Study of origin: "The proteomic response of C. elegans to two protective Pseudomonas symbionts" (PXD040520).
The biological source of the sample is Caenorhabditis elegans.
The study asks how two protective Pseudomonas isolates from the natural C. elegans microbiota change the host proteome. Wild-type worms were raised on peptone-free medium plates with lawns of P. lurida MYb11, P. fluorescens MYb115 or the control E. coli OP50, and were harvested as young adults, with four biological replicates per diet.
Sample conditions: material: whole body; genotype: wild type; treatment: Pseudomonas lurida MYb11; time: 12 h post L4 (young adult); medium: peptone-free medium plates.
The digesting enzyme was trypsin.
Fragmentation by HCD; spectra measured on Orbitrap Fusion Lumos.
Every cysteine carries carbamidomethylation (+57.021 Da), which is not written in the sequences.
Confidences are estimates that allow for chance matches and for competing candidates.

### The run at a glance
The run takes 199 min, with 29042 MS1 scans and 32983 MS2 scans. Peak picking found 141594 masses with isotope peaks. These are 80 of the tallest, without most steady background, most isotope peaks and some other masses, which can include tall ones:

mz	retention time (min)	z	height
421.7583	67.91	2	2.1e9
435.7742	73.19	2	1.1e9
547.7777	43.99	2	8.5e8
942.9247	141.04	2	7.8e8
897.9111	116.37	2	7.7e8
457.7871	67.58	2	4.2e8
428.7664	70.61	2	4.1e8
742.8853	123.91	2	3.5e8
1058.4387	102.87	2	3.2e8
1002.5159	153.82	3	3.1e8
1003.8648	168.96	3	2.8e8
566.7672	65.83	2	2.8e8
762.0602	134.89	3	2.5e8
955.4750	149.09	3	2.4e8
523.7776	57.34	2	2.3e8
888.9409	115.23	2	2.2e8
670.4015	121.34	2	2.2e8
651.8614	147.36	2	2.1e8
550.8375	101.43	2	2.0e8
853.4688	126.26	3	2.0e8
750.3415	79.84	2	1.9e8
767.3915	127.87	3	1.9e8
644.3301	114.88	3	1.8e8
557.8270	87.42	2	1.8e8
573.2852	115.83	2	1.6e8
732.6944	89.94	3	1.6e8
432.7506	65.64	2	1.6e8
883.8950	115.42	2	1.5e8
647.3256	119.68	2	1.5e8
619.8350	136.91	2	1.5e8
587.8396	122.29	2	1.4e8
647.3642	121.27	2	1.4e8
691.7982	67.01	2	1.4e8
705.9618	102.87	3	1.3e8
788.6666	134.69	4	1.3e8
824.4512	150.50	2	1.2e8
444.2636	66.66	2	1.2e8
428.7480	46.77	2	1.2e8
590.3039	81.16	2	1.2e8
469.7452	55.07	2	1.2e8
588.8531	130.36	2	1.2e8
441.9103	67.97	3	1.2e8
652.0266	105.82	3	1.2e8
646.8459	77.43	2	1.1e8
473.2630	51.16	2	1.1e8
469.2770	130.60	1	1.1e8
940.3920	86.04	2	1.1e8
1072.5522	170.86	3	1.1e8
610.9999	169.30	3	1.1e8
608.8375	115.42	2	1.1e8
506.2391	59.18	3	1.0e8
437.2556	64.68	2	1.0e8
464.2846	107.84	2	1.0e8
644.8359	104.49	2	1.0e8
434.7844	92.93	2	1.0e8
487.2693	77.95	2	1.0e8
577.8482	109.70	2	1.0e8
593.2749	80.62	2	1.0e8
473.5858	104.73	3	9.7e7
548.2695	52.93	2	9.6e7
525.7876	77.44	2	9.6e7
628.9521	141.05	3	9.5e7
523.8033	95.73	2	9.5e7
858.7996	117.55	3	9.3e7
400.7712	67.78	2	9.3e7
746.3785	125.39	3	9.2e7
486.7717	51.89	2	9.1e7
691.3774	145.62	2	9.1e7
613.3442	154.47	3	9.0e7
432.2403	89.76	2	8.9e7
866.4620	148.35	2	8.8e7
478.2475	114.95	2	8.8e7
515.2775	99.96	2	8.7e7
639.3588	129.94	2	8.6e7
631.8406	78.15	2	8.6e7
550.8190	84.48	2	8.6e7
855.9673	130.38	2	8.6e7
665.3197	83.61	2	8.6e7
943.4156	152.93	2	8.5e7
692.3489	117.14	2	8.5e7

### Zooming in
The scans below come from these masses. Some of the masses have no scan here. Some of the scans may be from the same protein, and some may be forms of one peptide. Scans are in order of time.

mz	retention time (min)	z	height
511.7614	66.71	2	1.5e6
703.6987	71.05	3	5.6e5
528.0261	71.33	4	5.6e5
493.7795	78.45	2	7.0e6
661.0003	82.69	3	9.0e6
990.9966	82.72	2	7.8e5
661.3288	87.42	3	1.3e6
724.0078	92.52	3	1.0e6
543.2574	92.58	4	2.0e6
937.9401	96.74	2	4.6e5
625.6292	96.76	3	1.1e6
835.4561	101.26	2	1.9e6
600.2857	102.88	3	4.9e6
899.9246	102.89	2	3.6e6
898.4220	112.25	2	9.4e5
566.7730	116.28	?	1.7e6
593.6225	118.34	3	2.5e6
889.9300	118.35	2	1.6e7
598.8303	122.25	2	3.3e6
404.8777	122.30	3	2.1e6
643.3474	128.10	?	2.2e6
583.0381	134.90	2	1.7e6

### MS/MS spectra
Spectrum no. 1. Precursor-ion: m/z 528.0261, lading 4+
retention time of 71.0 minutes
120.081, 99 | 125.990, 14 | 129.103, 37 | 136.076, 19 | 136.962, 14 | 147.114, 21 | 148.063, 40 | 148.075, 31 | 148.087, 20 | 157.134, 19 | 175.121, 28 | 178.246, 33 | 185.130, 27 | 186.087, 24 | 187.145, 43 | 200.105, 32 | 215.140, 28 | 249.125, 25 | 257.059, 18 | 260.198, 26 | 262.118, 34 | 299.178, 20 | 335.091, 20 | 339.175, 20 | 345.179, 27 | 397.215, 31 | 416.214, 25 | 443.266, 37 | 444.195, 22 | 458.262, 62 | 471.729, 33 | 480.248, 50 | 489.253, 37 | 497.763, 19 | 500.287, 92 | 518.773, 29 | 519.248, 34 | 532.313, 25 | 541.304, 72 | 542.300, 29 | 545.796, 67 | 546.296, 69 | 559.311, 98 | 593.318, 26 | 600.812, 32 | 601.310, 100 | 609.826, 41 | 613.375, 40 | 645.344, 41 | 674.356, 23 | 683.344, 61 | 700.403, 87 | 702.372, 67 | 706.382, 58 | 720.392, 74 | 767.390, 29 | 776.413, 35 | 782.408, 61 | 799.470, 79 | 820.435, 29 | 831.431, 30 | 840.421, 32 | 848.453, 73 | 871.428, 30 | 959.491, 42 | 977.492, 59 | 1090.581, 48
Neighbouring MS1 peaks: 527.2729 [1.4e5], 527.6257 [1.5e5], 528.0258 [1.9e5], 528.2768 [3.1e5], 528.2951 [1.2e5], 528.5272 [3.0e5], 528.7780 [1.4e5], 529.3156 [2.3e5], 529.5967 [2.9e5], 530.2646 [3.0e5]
Best hit: KSEITFNAQLEQSTEQKK (99%)
Fragment matches: 120.081 (immonium F), 129.103 (y1-H2O), 147.114 (y1), 186.087 (int. NA), 187.145 (int. IT-CO), 200.105 (int. AQ), 215.140 (int. IT), 249.125 (int. TF), 262.118 (int. FN), 345.179 (b3), 416.214 (y7-NH3(2+)), 458.262 (b4), 480.248 (y8-H2O(2+)), 489.253 (y8(2+)), 532.313 (y4), 541.304 (b5-H2O), 545.796 (y9(2+)), 546.296 (y9(2+) 13C), 559.311 (b5), 600.812 (y10-H2O(2+)), 601.310 (y10-NH3(2+)), 609.826 (y10(2+)), 645.344 (y11(2+)), 702.372 (y12(2+)), 706.382 (b6), 720.392 (y6), 767.390 (y13-NH3(2+)), 820.435 (b7), 831.431 (y7-NH3), 848.453 (y7), 959.491 (y8-H2O), 977.492 (y8), 1090.581 (y9)

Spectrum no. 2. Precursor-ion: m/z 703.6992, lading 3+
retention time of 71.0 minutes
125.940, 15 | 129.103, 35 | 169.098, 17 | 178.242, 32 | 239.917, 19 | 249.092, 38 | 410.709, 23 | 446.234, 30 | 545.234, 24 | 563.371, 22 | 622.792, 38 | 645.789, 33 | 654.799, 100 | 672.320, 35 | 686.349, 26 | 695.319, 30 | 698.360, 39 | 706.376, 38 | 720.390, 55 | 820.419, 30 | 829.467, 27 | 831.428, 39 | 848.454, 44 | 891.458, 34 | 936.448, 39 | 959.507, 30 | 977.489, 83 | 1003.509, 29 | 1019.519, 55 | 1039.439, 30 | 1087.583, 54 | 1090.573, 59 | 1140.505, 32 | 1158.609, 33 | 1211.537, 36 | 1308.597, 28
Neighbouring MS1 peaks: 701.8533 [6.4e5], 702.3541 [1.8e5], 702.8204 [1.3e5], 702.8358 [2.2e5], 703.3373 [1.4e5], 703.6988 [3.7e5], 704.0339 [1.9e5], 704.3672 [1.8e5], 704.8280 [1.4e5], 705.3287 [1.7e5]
Same neutral mass as scan 1, in a different charge state and at about the same time. Shared peaks include that scan's b6, b7, y6, y7, y8 and y9.
Best hit: KSEITFNAQLEQSTEQKK (90%)
Fragment matches: 129.103 (y1-H2O), 410.709 (b7(2+)), 446.234 (b8(2+)), 686.349 (b12-H2O(2+)), 706.376 (b6), 720.390 (y6), 820.419 (b7), 831.428 (y7-NH3), 848.454 (y7), 891.458 (b8), 977.489 (y8), 1019.519 (b9), 1090.573 (y9)

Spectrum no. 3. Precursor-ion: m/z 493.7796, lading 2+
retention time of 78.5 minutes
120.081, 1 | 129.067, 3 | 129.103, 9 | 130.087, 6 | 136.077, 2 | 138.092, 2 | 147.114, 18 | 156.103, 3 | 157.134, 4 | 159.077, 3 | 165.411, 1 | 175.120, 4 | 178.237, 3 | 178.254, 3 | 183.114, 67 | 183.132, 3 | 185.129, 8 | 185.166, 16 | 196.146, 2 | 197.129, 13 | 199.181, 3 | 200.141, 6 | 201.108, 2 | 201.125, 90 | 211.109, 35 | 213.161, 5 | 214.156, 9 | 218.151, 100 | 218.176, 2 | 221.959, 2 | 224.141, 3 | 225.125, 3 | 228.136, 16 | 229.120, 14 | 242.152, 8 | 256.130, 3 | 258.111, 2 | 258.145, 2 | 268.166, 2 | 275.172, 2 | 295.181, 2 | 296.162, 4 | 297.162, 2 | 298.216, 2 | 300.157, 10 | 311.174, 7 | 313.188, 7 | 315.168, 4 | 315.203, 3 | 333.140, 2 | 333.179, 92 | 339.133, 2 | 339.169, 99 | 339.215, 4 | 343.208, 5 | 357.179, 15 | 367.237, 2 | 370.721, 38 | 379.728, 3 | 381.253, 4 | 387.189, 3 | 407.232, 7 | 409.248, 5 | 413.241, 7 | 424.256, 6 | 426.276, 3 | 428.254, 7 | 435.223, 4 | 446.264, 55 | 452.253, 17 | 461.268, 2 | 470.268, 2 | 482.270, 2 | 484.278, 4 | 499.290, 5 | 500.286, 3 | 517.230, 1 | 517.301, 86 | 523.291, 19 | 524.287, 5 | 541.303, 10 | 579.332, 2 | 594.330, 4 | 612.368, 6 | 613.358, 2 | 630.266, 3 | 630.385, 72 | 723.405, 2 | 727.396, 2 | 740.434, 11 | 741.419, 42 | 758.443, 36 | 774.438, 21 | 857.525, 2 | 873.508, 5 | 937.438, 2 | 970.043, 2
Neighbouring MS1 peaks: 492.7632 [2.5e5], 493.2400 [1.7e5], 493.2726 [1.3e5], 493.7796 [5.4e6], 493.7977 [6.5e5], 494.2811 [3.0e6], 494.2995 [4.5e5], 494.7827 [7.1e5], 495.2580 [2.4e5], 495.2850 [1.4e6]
Best hit: EVQLALN[+0.9840]AK (99%)
Fragment matches: 129.103 (y1-H2O), 130.087 (y1-NH3), 147.114 (y1), 157.134 (int. LA-CO), 185.129 (int. LA), 200.141 (y2-H2O), 201.125 (a2), 211.109 (b2-H2O), 214.156 (int. QL-CO), 218.151 (y2), 228.136 (int. VQ), 229.120 (b2), 242.152 (int. QL), 298.216 (int. LAL), 300.157 (int. ALN[+0.9840]), 313.188 (int. QLA), 315.168 (y3-H2O), 333.179 (y3), 339.169 (b3-H2O), 357.179 (b3), 379.728 (y7(2+)), 413.241 (int. LALN[+0.9840]), 426.276 (int. QLAL), 428.254 (y4-H2O), 446.264 (y4), 452.253 (b4-H2O), 470.268 (b4), 517.301 (y5), 523.291 (b5-H2O), 541.303 (b5), 613.358 (y6-NH3), 630.385 (y6), 741.419 (y7-NH3), 758.443 (y7)

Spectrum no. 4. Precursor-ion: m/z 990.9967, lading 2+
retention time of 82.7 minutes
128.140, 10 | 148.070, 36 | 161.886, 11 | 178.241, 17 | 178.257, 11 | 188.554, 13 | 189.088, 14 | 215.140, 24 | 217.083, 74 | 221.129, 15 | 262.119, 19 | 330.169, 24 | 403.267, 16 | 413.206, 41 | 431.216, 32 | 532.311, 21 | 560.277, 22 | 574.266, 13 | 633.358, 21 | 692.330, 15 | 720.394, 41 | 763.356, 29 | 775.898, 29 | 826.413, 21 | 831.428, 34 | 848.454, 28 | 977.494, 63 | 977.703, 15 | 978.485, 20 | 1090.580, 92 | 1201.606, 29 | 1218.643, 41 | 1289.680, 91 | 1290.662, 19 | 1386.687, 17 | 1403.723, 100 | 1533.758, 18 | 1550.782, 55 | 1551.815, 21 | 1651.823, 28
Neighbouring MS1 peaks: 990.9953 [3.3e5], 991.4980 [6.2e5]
Relative to scan 1, the neutral mass is about 128.10 Da lighter. The peaks in common include scan 1's y4, y6, y7, y8 and y9. Moved by the same mass: scan 1's b3 to 217.083 (b2 here), b4 to 330.169 (b3 here), b5 to 431.216 (b4 here), b7 to 692.330 (b6 here).
Best hit: SEITFNAQLEQSTEQKK (99%)
Fragment matches: 189.088 (a2), 215.140 (int. IT), 217.083 (b2), 262.119 (int. FN), 330.169 (b3), 403.267 (y3), 413.206 (b4-H2O), 431.216 (b4), 532.311 (y4), 560.277 (b5-H2O), 633.358 (y5), 692.330 (b6), 720.394 (y6), 763.356 (b7), 775.898 (y13(2+)), 826.413 (y14(2+)), 831.428 (y7-NH3), 848.454 (y7), 977.494 (y8), 1090.580 (y9), 1201.606 (y10-NH3), 1218.643 (y10), 1289.680 (y11), 1386.687 (y12-NH3), 1403.723 (y12), 1533.758 (y13-NH3), 1550.782 (y13), 1651.823 (y14)

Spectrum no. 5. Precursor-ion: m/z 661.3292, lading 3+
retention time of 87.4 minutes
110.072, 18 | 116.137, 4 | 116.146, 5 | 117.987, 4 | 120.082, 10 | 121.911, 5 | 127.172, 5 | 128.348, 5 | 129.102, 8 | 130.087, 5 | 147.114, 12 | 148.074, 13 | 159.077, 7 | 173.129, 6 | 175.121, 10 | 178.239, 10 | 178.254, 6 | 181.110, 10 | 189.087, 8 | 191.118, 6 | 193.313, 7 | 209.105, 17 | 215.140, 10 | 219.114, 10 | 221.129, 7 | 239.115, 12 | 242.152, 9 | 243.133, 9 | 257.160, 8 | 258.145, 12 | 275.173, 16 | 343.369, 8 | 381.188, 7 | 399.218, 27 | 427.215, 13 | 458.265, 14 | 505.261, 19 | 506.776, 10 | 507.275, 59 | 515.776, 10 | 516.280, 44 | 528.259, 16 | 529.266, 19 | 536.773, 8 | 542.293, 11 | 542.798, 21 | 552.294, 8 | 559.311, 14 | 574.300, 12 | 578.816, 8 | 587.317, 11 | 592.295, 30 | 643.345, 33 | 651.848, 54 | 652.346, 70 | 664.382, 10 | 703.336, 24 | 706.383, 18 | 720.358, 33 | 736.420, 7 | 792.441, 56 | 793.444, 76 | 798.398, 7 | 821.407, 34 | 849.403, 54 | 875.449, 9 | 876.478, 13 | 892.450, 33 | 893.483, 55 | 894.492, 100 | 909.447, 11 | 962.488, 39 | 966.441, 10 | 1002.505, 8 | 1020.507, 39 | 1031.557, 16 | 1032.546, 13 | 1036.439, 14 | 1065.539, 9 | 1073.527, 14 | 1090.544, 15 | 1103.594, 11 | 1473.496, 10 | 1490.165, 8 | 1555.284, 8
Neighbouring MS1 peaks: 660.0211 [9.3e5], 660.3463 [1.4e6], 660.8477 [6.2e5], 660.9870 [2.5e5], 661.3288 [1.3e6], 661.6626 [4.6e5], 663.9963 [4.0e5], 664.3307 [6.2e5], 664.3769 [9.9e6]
Compared with scan 1, the neutral mass is about 127.11 Da lighter. The peaks in common include scan 1's b4, b5, b6 and y1.
Best hit: KSEITFN[+0.9840]AQLEQSTEQK (99%)
Fragment matches: 120.082 (immonium F), 129.102 (y1-H2O), 130.087 (y1-NH3), 147.114 (y1), 257.160 (y2-H2O), 258.145 (y2-NH3), 275.173 (y2), 458.265 (b4), 505.261 (y4), 536.773 (y9-H2O(2+)), 542.293 (b5-NH3), 559.311 (b5), 592.295 (y5), 703.336 (y6-NH3), 706.383 (b6), 720.358 (y6), 821.407 (b7), 849.403 (y7), 892.450 (b8), 909.447 (b16-H2O(2+)), 962.488 (y8), 1002.505 (b9-H2O), 1020.507 (b9), 1073.527 (y9-NH3), 1090.544 (y9)

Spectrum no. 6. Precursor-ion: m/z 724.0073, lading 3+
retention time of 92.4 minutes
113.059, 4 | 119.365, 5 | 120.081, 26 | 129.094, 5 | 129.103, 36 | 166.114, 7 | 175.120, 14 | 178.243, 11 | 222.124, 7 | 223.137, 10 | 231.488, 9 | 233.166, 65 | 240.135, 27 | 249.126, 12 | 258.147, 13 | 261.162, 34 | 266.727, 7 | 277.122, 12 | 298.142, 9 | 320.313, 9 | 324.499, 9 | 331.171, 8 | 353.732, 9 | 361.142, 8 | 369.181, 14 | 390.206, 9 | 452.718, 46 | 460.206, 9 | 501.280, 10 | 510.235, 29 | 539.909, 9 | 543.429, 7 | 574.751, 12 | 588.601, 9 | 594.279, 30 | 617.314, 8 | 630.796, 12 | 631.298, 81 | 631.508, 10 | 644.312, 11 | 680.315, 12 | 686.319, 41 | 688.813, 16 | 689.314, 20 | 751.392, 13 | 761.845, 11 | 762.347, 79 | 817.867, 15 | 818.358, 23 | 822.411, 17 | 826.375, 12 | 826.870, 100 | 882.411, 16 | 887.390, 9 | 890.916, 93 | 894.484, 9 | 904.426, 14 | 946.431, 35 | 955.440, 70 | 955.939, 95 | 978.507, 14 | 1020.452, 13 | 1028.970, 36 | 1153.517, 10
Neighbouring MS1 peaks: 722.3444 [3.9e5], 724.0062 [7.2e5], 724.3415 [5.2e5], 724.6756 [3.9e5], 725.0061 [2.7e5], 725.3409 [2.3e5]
Best hit: IFEKEFDLEN[+0.9840]NESENRR (99%)
Fragment matches: 120.081 (immonium F), 166.114 (y2(2+)), 175.120 (y1), 223.137 (y3(2+)), 233.166 (a2), 240.135 (int. EK-H2O), 249.126 (int. FE-CO), 258.147 (int. EK), 261.162 (b2), 277.122 (int. FE), 331.171 (y5(2+)), 390.206 (b3), 452.718 (y7(2+)), 501.280 (b4-NH3), 510.235 (y8(2+)), 574.751 (y9(2+)), 594.279 (y14(3+)), 631.298 (y10(2+)), 644.312 (y5-NH3), 686.319 (y16(3+)), 688.813 (y11(2+)), 689.314 (y11(2+) 13C), 762.347 (y12(2+)), 817.867 (y13-H2O(2+)), 818.358 (y13-NH3(2+)), 826.870 (y13(2+)), 882.411 (y14-NH3(2+)), 887.390 (y7-NH3), 890.916 (y14(2+)), 904.426 (y7), 946.431 (y15-H2O(2+)), 955.440 (y15(2+)), 955.939 (y15(2+) 13C), 1020.452 (y16-NH3(2+)), 1028.970 (y16(2+))

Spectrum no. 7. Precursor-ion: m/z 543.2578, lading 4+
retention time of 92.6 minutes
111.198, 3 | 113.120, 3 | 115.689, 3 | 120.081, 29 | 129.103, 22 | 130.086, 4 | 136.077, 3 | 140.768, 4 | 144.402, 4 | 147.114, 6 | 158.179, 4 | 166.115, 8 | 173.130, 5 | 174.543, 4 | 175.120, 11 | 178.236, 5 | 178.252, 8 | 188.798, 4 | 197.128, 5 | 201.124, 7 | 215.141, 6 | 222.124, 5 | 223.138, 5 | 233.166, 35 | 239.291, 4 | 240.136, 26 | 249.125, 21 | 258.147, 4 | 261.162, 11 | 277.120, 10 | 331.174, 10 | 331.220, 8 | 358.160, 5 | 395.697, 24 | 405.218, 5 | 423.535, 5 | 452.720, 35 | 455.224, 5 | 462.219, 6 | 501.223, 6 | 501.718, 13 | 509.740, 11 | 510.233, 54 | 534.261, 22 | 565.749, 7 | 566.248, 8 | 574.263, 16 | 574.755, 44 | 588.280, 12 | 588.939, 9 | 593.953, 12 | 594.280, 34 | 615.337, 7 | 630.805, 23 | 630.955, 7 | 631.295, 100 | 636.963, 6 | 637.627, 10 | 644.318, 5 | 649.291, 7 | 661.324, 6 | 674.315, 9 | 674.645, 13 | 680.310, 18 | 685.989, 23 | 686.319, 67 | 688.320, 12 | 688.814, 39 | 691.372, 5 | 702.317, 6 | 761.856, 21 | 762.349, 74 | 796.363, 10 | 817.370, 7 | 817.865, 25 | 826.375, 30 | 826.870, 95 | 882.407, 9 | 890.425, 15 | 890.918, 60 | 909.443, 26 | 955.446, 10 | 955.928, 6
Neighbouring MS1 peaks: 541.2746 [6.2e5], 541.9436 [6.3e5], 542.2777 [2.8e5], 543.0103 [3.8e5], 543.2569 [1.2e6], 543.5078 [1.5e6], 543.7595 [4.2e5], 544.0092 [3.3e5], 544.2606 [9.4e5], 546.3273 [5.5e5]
Same neutral mass as scan 6, in a different charge state and at about the same time. Recurring here: scan 6's y10(2+), y11(2+), y12(2+), y13(2+), y14(2+), y14(3+), y15(2+) and y16(3+).
Best hit: IFEKEFDLEN[+0.9840]NESENRR (95%)
Fragment matches: 120.081 (immonium F), 166.115 (y2(2+)), 175.120 (y1), 223.138 (y3(2+)), 233.166 (a2), 240.136 (int. EK-H2O), 249.125 (int. FE-CO), 258.147 (int. EK), 261.162 (b2), 277.120 (int. FE), 331.174 (y5(2+)), 331.220 (y2), 395.697 (y6(2+)), 405.218 (int. FEK), 452.720 (y7(2+)), 455.224 (b7(2+)), 501.223 (y8-H2O(2+)), 501.718 (y8-NH3(2+)), 510.233 (y8(2+)), 534.261 (int. FEKE), 565.749 (y9-H2O(2+)), 566.248 (y9-NH3(2+)), 574.755 (y9(2+)), 594.280 (y14(3+)), 631.295 (y10(2+)), 644.318 (y5-NH3), 686.319 (y16(3+)), 688.814 (y11(2+)), 762.349 (y12(2+)), 817.865 (y13-H2O(2+)), 826.870 (y13(2+)), 882.407 (y14-NH3(2+)), 890.918 (y14(2+)), 909.443 (b7), 955.446 (y15(2+))

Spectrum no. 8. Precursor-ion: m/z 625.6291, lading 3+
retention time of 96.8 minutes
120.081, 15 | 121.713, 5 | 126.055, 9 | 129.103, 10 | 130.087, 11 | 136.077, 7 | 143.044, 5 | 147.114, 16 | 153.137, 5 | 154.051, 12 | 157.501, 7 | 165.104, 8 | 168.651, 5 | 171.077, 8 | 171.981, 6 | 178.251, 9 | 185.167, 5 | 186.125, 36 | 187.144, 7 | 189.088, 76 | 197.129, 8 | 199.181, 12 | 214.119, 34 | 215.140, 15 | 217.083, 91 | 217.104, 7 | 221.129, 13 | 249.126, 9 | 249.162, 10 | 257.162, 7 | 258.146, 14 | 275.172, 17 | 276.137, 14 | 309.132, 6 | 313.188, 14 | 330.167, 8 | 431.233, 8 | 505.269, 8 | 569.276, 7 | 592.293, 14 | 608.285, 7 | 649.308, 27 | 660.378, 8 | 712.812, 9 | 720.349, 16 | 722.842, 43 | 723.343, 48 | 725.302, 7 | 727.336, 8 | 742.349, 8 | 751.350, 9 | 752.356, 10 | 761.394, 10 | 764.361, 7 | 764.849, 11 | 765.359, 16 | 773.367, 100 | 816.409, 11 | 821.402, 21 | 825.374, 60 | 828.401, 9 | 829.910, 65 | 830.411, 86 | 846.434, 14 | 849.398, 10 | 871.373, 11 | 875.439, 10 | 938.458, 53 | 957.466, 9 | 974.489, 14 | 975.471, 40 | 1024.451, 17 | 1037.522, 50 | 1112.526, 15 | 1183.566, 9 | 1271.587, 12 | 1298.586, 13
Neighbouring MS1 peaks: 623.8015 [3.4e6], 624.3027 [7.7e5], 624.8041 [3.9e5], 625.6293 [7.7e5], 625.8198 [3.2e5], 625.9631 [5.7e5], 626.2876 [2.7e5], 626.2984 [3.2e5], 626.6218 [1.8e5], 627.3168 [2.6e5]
Relative to scan 4, this peptide measures about 106.11 Da lighter. Shared peaks include that scan's b2 and b3. Shifted by that mass, divided by the ion's charge: that scan's y8 to 871.373 (y7 here), y10 to 1112.526 (y9 here), y11 to 1183.566 (y10 here), y13(2+) to 722.842 (y12(2+) here), y14(2+) to 773.367 (y13(2+) here).
Best hit: SEITFNAQLEQSTEQK with a sodium ion in place of a proton (+21.982 Da); the site is not settled (90%)
Fragment matches: 120.081 (immonium F), 129.103 (y1-H2O), 130.087 (y1-NH3), 147.114 (y1), 187.144 (int. IT-CO), 189.088 (a2), 197.129 (int. IT-H2O), 215.140 (int. IT), 217.083 (b2), 221.129 (int. TF-CO), 249.126 (int. TF), 257.162 (y2-H2O), 258.146 (y2-NH3), 275.172 (y2), 313.188 (int. AQL), 330.167 (b3), 505.269 (y4), 592.293 (y5), 649.308 (y11(2+)), 720.349 (y6), 722.842 (y12(2+)), 723.343 (y12(2+) 13C), 764.361 (y13-H2O(2+)), 764.849 (y13-NH3(2+)), 773.367 (y13(2+)), 821.402 (y14-NH3(2+)), 829.910 (y14(2+)), 830.411 (y14(2+) 13C), 871.373 (y7), 1112.526 (y9), 1183.566 (y10)

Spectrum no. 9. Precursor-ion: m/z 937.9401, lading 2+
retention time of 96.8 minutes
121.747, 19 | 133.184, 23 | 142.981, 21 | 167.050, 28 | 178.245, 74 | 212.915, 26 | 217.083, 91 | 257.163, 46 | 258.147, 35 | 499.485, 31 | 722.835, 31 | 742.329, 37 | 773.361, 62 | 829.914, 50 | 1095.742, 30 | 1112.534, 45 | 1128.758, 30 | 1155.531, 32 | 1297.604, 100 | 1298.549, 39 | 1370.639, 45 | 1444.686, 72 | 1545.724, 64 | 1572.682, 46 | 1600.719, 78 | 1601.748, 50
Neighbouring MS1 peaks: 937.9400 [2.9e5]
Same neutral mass as scan 8, in a different charge state and at about the same time. The peaks in common include scan 8's b2, y9, y12(2+), y13(2+) and y14(2+).
Best hit: SEITFNAQLEQSTEQK, carrying a sodium ion in place of a proton (+21.982 Da) at an undetermined site (90%)
Fragment matches: 217.083 (b2), 257.163 (y2-H2O), 258.147 (y2-NH3), 722.835 (y12(2+)), 773.361 (y13(2+)), 829.914 (y14(2+)), 1112.534 (y9), 1155.531 (b10), 1297.604 (y11), 1370.639 (b12), 1444.686 (y12), 1545.724 (y13), 1600.719 (b14)

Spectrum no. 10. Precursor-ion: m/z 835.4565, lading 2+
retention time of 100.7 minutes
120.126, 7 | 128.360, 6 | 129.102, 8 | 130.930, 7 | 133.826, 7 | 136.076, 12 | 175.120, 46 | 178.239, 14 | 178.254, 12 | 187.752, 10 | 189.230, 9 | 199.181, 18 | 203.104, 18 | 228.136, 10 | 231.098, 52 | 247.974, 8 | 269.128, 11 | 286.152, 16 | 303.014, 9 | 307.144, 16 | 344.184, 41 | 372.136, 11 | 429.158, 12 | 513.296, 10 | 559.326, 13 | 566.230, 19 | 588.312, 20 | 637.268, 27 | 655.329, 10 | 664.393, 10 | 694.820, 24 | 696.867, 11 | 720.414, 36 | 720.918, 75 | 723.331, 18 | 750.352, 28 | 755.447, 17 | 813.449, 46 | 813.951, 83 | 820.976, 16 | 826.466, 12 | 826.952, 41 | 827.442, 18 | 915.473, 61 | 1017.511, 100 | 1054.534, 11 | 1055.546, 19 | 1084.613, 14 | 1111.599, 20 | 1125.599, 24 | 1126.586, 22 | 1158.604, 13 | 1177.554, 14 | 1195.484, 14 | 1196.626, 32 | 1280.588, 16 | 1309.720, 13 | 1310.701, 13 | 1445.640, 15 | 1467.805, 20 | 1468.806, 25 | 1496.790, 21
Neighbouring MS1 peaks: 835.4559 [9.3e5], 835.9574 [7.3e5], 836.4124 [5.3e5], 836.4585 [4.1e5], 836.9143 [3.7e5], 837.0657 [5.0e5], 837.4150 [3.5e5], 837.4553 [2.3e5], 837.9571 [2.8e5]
Best hit: TELLAARPQMPSSLR (90%)
Fragment matches: 175.120 (y1), 203.104 (a2), 231.098 (b2), 344.184 (b3), 559.326 (y5), 720.414 (y13(2+)), 755.447 (b7), 826.466 (precursor-H2O(2+)), 826.952 (precursor-NH3(2+)), 915.473 (y8), 1111.599 (b10), 1125.599 (y10-NH3), 1196.626 (y11-NH3), 1309.720 (y12-NH3)

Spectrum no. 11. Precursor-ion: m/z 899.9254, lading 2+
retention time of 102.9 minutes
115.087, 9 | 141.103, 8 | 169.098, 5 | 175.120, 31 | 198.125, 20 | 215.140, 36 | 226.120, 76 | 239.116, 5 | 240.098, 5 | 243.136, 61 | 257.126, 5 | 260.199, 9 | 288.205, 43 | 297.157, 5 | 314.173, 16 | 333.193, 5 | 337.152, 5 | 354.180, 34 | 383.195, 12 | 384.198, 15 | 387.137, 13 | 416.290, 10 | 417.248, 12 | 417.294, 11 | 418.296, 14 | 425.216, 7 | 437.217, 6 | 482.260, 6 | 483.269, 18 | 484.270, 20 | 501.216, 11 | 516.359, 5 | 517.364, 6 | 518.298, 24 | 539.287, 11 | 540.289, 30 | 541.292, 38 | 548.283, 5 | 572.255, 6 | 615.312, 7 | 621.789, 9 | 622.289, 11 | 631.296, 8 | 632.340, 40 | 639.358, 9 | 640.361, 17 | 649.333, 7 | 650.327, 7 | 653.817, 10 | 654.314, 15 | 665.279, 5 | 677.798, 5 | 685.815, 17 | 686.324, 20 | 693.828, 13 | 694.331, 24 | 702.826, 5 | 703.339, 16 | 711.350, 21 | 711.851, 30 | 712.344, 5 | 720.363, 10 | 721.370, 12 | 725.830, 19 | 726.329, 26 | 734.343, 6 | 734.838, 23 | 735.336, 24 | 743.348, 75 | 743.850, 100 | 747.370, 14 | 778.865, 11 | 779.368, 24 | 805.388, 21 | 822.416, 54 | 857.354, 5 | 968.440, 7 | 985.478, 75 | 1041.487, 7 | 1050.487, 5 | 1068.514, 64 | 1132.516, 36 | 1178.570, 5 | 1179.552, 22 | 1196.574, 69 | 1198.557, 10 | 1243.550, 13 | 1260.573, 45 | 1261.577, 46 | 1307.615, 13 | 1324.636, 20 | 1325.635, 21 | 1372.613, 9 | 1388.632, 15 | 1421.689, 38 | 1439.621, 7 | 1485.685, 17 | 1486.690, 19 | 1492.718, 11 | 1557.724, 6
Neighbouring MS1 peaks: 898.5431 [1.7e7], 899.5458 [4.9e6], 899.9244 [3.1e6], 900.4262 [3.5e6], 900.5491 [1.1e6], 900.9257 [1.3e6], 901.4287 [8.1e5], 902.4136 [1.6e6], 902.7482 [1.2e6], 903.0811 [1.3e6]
Best hit: LEAPQQM[+15.9949]YW[+3.9949]NTELR (90%)
Fragment matches: 175.120 (y1), 215.140 (a2), 243.136 (b2), 288.205 (y2), 297.157 (int. APQ), 314.173 (b3), 354.180 (int. PQQ), 417.248 (y3), 425.216 (int. APQQ), 501.216 (int. PQQM[+15.9949]), 518.298 (y4), 539.287 (b5), 615.312 (y5-NH3), 621.789 (y9-H2O(2+)), 622.289 (y9-H2O(2+) 13C), 632.340 (y5), 649.333 (b6-H2O), 685.815 (y10-H2O(2+)), 711.350 (y11-CH4SO(2+)), 711.851 (y11-CH4SO(2+) 13C), 734.343 (y11-H2O(2+)), 734.838 (y11-NH3(2+)), 735.336 (y11-NH3(2+) 13C), 743.348 (y11(2+)), 743.850 (y11(2+) 13C), 778.865 (y12(2+)), 805.388 (y6-NH3), 822.416 (y6), 985.478 (y7), 1068.514 (y8-CH4SO), 1132.516 (y8), 1196.574 (y9-CH4SO), 1243.550 (y9-NH3), 1260.573 (y9), 1261.577 (y9 13C), 1324.636 (y10-CH4SO), 1325.635 (y10-CH4SO 13C), 1388.632 (y10), 1421.689 (y11-CH4SO), 1485.685 (y11), 1486.690 (y11 13C), 1492.718 (y12-CH4SO)

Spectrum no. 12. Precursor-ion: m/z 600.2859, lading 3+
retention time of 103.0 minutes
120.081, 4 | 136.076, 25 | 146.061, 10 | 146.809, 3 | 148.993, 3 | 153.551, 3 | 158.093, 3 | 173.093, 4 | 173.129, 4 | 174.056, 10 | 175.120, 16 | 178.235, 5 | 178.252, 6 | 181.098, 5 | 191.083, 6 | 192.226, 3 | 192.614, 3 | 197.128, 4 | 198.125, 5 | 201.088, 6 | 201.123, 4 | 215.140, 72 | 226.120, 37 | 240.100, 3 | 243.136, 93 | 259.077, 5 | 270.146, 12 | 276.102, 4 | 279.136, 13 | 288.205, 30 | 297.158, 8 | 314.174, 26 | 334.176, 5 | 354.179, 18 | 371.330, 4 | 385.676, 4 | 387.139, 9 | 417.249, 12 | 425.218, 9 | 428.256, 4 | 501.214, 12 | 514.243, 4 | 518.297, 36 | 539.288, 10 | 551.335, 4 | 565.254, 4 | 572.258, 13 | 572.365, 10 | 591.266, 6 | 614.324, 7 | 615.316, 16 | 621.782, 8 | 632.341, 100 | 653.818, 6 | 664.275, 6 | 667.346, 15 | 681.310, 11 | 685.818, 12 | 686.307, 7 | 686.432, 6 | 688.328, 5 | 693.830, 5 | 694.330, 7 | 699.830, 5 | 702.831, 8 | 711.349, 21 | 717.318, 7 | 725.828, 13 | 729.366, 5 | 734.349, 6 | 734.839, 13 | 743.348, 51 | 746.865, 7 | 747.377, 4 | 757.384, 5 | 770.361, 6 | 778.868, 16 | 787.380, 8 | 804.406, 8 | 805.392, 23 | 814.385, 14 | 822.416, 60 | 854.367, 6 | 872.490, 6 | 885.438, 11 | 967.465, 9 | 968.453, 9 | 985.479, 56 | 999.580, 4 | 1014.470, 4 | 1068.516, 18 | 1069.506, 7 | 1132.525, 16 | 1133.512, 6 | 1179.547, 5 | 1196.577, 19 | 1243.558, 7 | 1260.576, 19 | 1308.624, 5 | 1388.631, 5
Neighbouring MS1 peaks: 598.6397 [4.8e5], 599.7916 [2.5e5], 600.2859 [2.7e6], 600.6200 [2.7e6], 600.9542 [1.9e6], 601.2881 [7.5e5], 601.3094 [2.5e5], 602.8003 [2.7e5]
Same neutral mass as scan 11, in a different charge state and at about the same time. The peaks in common include scan 11's y5, y6, y7, y8, y9, y10, y11(2+) and y12(2+).
Best hit: LEAPQQM[+15.9949]YW[+3.9949]NTELR (90%)
Fragment matches: 136.076 (immonium Y), 158.093 (y1-NH3), 173.093 (int. EA-CO), 175.120 (y1), 198.125 (int. PQ-CO), 201.088 (int. EA), 215.140 (a2), 226.120 (int. PQ), 243.136 (b2), 276.102 (int. QM[+15.9949]), 288.205 (y2), 297.158 (int. APQ), 314.174 (b3), 354.179 (int. PQQ), 417.249 (y3), 425.218 (int. APQQ), 501.214 (int. PQQM[+15.9949]), 518.297 (y4), 539.288 (b5), 614.324 (y5-H2O), 615.316 (y5-NH3), 621.782 (y9-H2O(2+)), 632.341 (y5), 667.346 (b6), 685.818 (y10-H2O(2+)), 686.307 (y10-NH3(2+)), 711.349 (y11-CH4SO(2+)), 734.349 (y11-H2O(2+)), 734.839 (y11-NH3(2+)), 743.348 (y11(2+)), 746.865 (y12-CH4SO(2+)), 770.361 (y12-NH3(2+)), 778.868 (y12(2+)), 804.406 (y6-H2O), 805.392 (y6-NH3), 814.385 (b7), 822.416 (y6), 967.465 (y7-H2O), 968.453 (y7-NH3), 985.479 (y7), 1068.516 (y8-CH4SO), 1132.525 (y8), 1196.577 (y9-CH4SO), 1243.558 (y9-NH3), 1260.576 (y9), 1388.631 (y10)

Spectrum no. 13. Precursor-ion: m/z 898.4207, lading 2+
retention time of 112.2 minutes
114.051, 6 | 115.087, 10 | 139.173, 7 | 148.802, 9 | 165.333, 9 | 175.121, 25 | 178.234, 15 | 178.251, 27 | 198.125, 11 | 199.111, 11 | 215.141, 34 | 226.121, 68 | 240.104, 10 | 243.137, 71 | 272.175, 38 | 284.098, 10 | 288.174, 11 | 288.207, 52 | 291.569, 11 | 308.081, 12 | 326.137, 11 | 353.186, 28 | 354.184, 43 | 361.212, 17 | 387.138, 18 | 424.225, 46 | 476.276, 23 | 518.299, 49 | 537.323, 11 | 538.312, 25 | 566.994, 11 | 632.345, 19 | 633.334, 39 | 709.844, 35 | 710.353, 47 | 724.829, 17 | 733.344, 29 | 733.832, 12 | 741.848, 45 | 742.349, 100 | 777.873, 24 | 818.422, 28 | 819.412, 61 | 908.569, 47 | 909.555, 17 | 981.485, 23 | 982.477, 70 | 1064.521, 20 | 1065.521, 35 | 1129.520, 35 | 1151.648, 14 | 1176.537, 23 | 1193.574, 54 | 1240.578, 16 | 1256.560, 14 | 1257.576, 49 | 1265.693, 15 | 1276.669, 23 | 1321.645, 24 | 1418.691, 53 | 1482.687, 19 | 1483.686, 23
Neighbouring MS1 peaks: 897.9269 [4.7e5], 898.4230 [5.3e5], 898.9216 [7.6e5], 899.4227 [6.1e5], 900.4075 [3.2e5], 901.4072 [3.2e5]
Compared with scan 12, the neutral mass is about 3.01 Da lighter. The peaks in common include scan 12's b2, y1, y2 and y4. Moved by the same mass, divided by the ion's charge: that scan's y6 to 819.412, y7 to 982.477, y8 to 1129.520, y9 to 1257.576, y11(2+) to 741.848.
Best hit: LEAPQQM[+15.9949]YWN[+0.9840]TELR (98%)
Fragment matches: 175.121 (y1), 215.141 (a2), 243.137 (b2), 288.207 (y2), 354.184 (int. PQQ), 518.299 (y4), 633.334 (y5), 709.844 (y11-CH4SO(2+)), 741.848 (y11(2+)), 819.412 (y6), 982.477 (y7), 1065.521 (y8-CH4SO), 1129.520 (y8), 1193.574 (y9-CH4SO), 1257.576 (y9), 1418.691 (y11-CH4SO), 1482.687 (y11), 1483.686 (y11 13C)

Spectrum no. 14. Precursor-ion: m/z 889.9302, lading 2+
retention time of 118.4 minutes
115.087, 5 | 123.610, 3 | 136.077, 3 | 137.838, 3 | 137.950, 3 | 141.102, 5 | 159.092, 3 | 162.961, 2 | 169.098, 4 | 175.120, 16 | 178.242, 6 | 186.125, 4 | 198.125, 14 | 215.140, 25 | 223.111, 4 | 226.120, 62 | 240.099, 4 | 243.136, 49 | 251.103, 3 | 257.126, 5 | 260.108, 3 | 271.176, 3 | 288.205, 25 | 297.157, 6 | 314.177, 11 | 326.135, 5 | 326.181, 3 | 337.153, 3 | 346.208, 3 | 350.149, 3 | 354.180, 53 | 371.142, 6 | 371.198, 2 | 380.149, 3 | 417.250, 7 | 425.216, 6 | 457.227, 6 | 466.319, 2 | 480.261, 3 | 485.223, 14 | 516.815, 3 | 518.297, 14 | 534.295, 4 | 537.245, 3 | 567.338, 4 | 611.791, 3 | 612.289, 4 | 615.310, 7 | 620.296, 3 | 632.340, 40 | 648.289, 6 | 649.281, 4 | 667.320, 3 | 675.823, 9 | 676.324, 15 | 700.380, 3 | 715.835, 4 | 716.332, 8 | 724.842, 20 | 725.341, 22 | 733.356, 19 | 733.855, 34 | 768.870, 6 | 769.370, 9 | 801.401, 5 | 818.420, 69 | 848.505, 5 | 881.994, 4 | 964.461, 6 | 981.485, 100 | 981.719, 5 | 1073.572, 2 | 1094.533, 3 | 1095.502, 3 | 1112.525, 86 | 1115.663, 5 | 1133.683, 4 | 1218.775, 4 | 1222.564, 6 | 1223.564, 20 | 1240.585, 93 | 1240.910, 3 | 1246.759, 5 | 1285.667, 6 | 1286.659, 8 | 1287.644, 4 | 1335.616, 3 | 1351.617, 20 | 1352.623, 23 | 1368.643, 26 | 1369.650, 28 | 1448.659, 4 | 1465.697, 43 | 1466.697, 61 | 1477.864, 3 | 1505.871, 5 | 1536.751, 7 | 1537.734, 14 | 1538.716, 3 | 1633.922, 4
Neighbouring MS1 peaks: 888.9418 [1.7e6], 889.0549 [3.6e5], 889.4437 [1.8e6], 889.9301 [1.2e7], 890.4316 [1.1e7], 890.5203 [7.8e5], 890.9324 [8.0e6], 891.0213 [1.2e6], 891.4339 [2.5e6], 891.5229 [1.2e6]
Compared with scan 13, the neutral mass is about 16.98 Da lighter. Shared peaks include scan 13's b2, y1, y2 and y4. Shifted by that mass, divided by the ion's charge: that scan's y8 to 1112.525, y9 to 1240.585, y11 to 1465.697, y11(2+) to 733.356.
Best hit: LEAPQQMYWNTELR (99%)
Fragment matches: 136.077 (immonium Y), 141.102 (int. AP-CO), 159.092 (immonium W), 169.098 (int. AP), 175.120 (y1), 198.125 (int. PQ-CO), 215.140 (a2), 226.120 (int. PQ), 243.136 (b2), 257.126 (int. QQ), 260.108 (int. QM), 271.176 (y2-NH3), 288.205 (y2), 297.157 (int. APQ), 314.177 (b3), 350.149 (int. YW), 354.180 (int. PQQ), 417.250 (y3), 425.216 (int. APQQ), 485.223 (int. PQQM), 518.297 (y4), 611.791 (y9-H2O(2+)), 612.289 (y9-NH3(2+)), 615.310 (y5-NH3), 632.340 (y5), 648.289 (int. PQQMY), 675.823 (y10-H2O(2+)), 676.324 (y10-H2O(2+) 13C), 724.842 (y11-NH3(2+)), 725.341 (y11-NH3(2+) 13C), 733.356 (y11(2+)), 768.870 (y12(2+)), 769.370 (y12(2+) 13C), 801.401 (y6-NH3), 818.420 (y6), 964.461 (y7-NH3), 981.485 (y7), 1095.502 (y8-NH3), 1112.525 (y8), 1222.564 (y9-H2O), 1223.564 (y9-NH3), 1240.585 (y9), 1351.617 (y10-NH3), 1352.623 (y10-NH3 13C), 1368.643 (y10), 1369.650 (y10 13C), 1448.659 (y11-NH3), 1465.697 (y11), 1466.697 (y11 13C)

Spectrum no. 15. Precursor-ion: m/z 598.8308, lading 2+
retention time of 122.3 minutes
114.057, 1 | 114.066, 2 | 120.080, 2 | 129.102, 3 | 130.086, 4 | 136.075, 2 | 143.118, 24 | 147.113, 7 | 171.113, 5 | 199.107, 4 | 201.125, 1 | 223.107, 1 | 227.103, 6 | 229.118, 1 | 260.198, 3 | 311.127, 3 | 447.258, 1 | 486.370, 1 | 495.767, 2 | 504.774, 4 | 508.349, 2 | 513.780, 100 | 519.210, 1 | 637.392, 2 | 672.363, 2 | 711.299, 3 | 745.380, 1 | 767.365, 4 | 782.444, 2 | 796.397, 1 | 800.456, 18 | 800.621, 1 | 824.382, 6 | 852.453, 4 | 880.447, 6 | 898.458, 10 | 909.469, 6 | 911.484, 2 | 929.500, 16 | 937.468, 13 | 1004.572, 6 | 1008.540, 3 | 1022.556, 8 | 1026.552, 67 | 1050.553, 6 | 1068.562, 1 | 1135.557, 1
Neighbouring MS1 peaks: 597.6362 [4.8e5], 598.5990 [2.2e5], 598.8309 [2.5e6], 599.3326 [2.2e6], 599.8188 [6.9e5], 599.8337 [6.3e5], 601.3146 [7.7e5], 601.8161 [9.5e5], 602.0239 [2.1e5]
Best hit: GIPEYELLIK plus a sodium ion in place of a proton (+21.982 Da), site not determined (90%)
Fragment matches: 129.102 (y1-H2O), 130.086 (y1-NH3), 136.075 (immonium Y), 143.118 (a2), 147.113 (y1), 171.113 (b2), 199.107 (int. PE-CO), 227.103 (int. PE), 260.198 (y2), 486.370 (y4), 504.774 (y8-H2O(2+)), 513.780 (y8(2+)), 637.392 (y5), 711.299 (b6), 767.365 (int. PEYE[+21.9819]LL), 782.444 (y6-H2O), 800.456 (y6), 824.382 (b7), 909.469 (a8), 911.484 (y7-H2O), 929.500 (y7), 937.468 (b8), 1008.540 (y8-H2O), 1022.556 (a9), 1026.552 (y8), 1050.553 (b9)

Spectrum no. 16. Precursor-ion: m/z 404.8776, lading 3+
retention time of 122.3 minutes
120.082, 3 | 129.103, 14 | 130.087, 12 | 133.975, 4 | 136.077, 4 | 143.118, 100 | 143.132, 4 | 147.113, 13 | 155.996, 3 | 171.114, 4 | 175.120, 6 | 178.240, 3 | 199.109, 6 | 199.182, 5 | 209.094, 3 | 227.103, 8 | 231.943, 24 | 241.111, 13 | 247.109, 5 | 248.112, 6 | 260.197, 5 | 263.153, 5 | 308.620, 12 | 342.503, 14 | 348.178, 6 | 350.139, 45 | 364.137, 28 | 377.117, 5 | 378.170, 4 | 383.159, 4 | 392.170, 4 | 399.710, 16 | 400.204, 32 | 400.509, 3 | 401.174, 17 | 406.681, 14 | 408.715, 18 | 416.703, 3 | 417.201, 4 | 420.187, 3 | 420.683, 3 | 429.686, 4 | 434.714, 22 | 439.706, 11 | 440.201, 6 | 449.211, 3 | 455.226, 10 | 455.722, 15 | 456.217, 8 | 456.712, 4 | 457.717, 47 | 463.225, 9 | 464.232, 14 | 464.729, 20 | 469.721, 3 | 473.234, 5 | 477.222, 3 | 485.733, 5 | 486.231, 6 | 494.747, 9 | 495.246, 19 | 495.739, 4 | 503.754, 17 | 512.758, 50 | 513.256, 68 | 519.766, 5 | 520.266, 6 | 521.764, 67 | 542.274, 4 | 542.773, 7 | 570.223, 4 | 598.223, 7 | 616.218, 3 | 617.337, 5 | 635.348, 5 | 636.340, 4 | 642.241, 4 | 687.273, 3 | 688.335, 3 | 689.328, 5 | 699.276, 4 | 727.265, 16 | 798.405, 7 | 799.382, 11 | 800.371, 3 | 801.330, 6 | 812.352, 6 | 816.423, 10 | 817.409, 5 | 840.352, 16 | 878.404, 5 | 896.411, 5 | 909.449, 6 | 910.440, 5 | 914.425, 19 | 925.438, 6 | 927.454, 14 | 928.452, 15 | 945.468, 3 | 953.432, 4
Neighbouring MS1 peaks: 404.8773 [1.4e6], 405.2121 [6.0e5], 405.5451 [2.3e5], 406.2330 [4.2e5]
Compared with scan 15, this peptide measures about 15.96 Da heavier. Shared peaks include scan 15's b2, y1 and y2. Shifted by that mass: that scan's b6 to 727.265, b7 to 840.352, b8 to 953.432, y6 to 816.423, y7 to 945.468.
Best hit: GIPEYELLIK plus a calcium ion in place of two protons (+37.947 Da), site not determined (90%)
Fragment matches: 129.103 (y1-H2O), 130.087 (y1-NH3), 136.077 (immonium Y), 143.118 (a2), 147.113 (y1), 171.114 (b2), 199.109 (int. PE-CO), 209.094 (int. PE-H2O), 227.103 (int. PE), 260.197 (y2), 348.178 (y8(3+)), 399.710 (y6-H2O(2+)), 400.204 (y6-NH3(2+)), 408.715 (y6(2+)), 464.232 (y7-H2O(2+)), 464.729 (y7-NH3(2+)), 473.234 (y7(2+)), 512.758 (y8-H2O(2+)), 513.256 (y8-NH3(2+)), 521.764 (y8(2+)), 635.348 (y5-H2O), 636.340 (y5-NH3), 727.265 (b6), 798.405 (y6-H2O), 812.352 (a7), 816.423 (y6), 840.352 (b7), 925.438 (a8), 927.454 (y7-H2O), 928.452 (y7-NH3), 945.468 (y7), 953.432 (b8)

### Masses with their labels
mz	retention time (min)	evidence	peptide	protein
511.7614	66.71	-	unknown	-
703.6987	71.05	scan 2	KSEITFNAQLEQSTEQKK	vit-3 (or a close relative)
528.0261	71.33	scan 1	KSEITFNAQLEQSTEQKK	vit-3 (or a close relative)
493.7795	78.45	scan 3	EVQLALN[+0.9840]AK	vit-3 (or a close relative)
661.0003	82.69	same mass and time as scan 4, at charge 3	SEITFNAQLEQSTEQKK	vit-3 (or a close relative)
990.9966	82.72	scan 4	SEITFNAQLEQSTEQKK	vit-3 (or a close relative)
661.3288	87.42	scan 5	KSEITFN[+0.9840]AQLEQSTEQK	vit-3 (or a close relative)
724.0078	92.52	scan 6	IFEKEFDLEN[+0.9840]NESENRR	vit-3 (or a close relative)
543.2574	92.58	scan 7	IFEKEFDLEN[+0.9840]NESENRR	vit-3 (or a close relative)
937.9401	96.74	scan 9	SEITFNAQLEQSTEQK + a sodium ion in place of a proton (+21.982 Da) (site open)	vit-3 (or a close relative)
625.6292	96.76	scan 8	SEITFNAQLEQSTEQK plus a sodium ion in place of a proton (+21.982 Da), site not determined	vit-3 (or a close relative)
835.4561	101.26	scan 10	TELLAARPQMPSSLR	vit-3 (or a close relative)
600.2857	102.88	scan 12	LEAPQQM[+15.9949]YW[+3.9949]NTELR	vit-3 (or a close relative)
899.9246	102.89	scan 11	LEAPQQM[+15.9949]YW[+3.9949]NTELR	vit-3 (or a close relative)
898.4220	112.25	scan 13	LEAPQQM[+15.9949]YWN[+0.9840]TELR	vit-3 (or a close relative)
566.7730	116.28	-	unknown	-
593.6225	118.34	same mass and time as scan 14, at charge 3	LEAPQQMYWNTELR	vit-3 (or a close relative)
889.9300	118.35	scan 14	LEAPQQMYWNTELR	vit-3 (or a close relative)
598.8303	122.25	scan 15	GIPEYELLIK, carrying a sodium ion in place of a proton (+21.982 Da) at an undetermined site	vit-3 (or a close relative)
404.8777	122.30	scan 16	GIPEYELLIK with a calcium ion in place of two protons (+37.947 Da); the site is not settled	vit-3 (or a close relative)
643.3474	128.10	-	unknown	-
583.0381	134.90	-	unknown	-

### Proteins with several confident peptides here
- Scans 1, 2, 3, 4, 5, 6, 7, 8, 9, 10, 11, 12, 13, 14, 15 and 16: 9 peptides of Vitellogenin-3 (vit-3, Q9N4J2). These scans cover residues 1042-1058, 1082-1095, 1127-1141, 1150-1158, 1164-1181 and 1192-1201 of its 1603 residues. Each could also come from a close relative.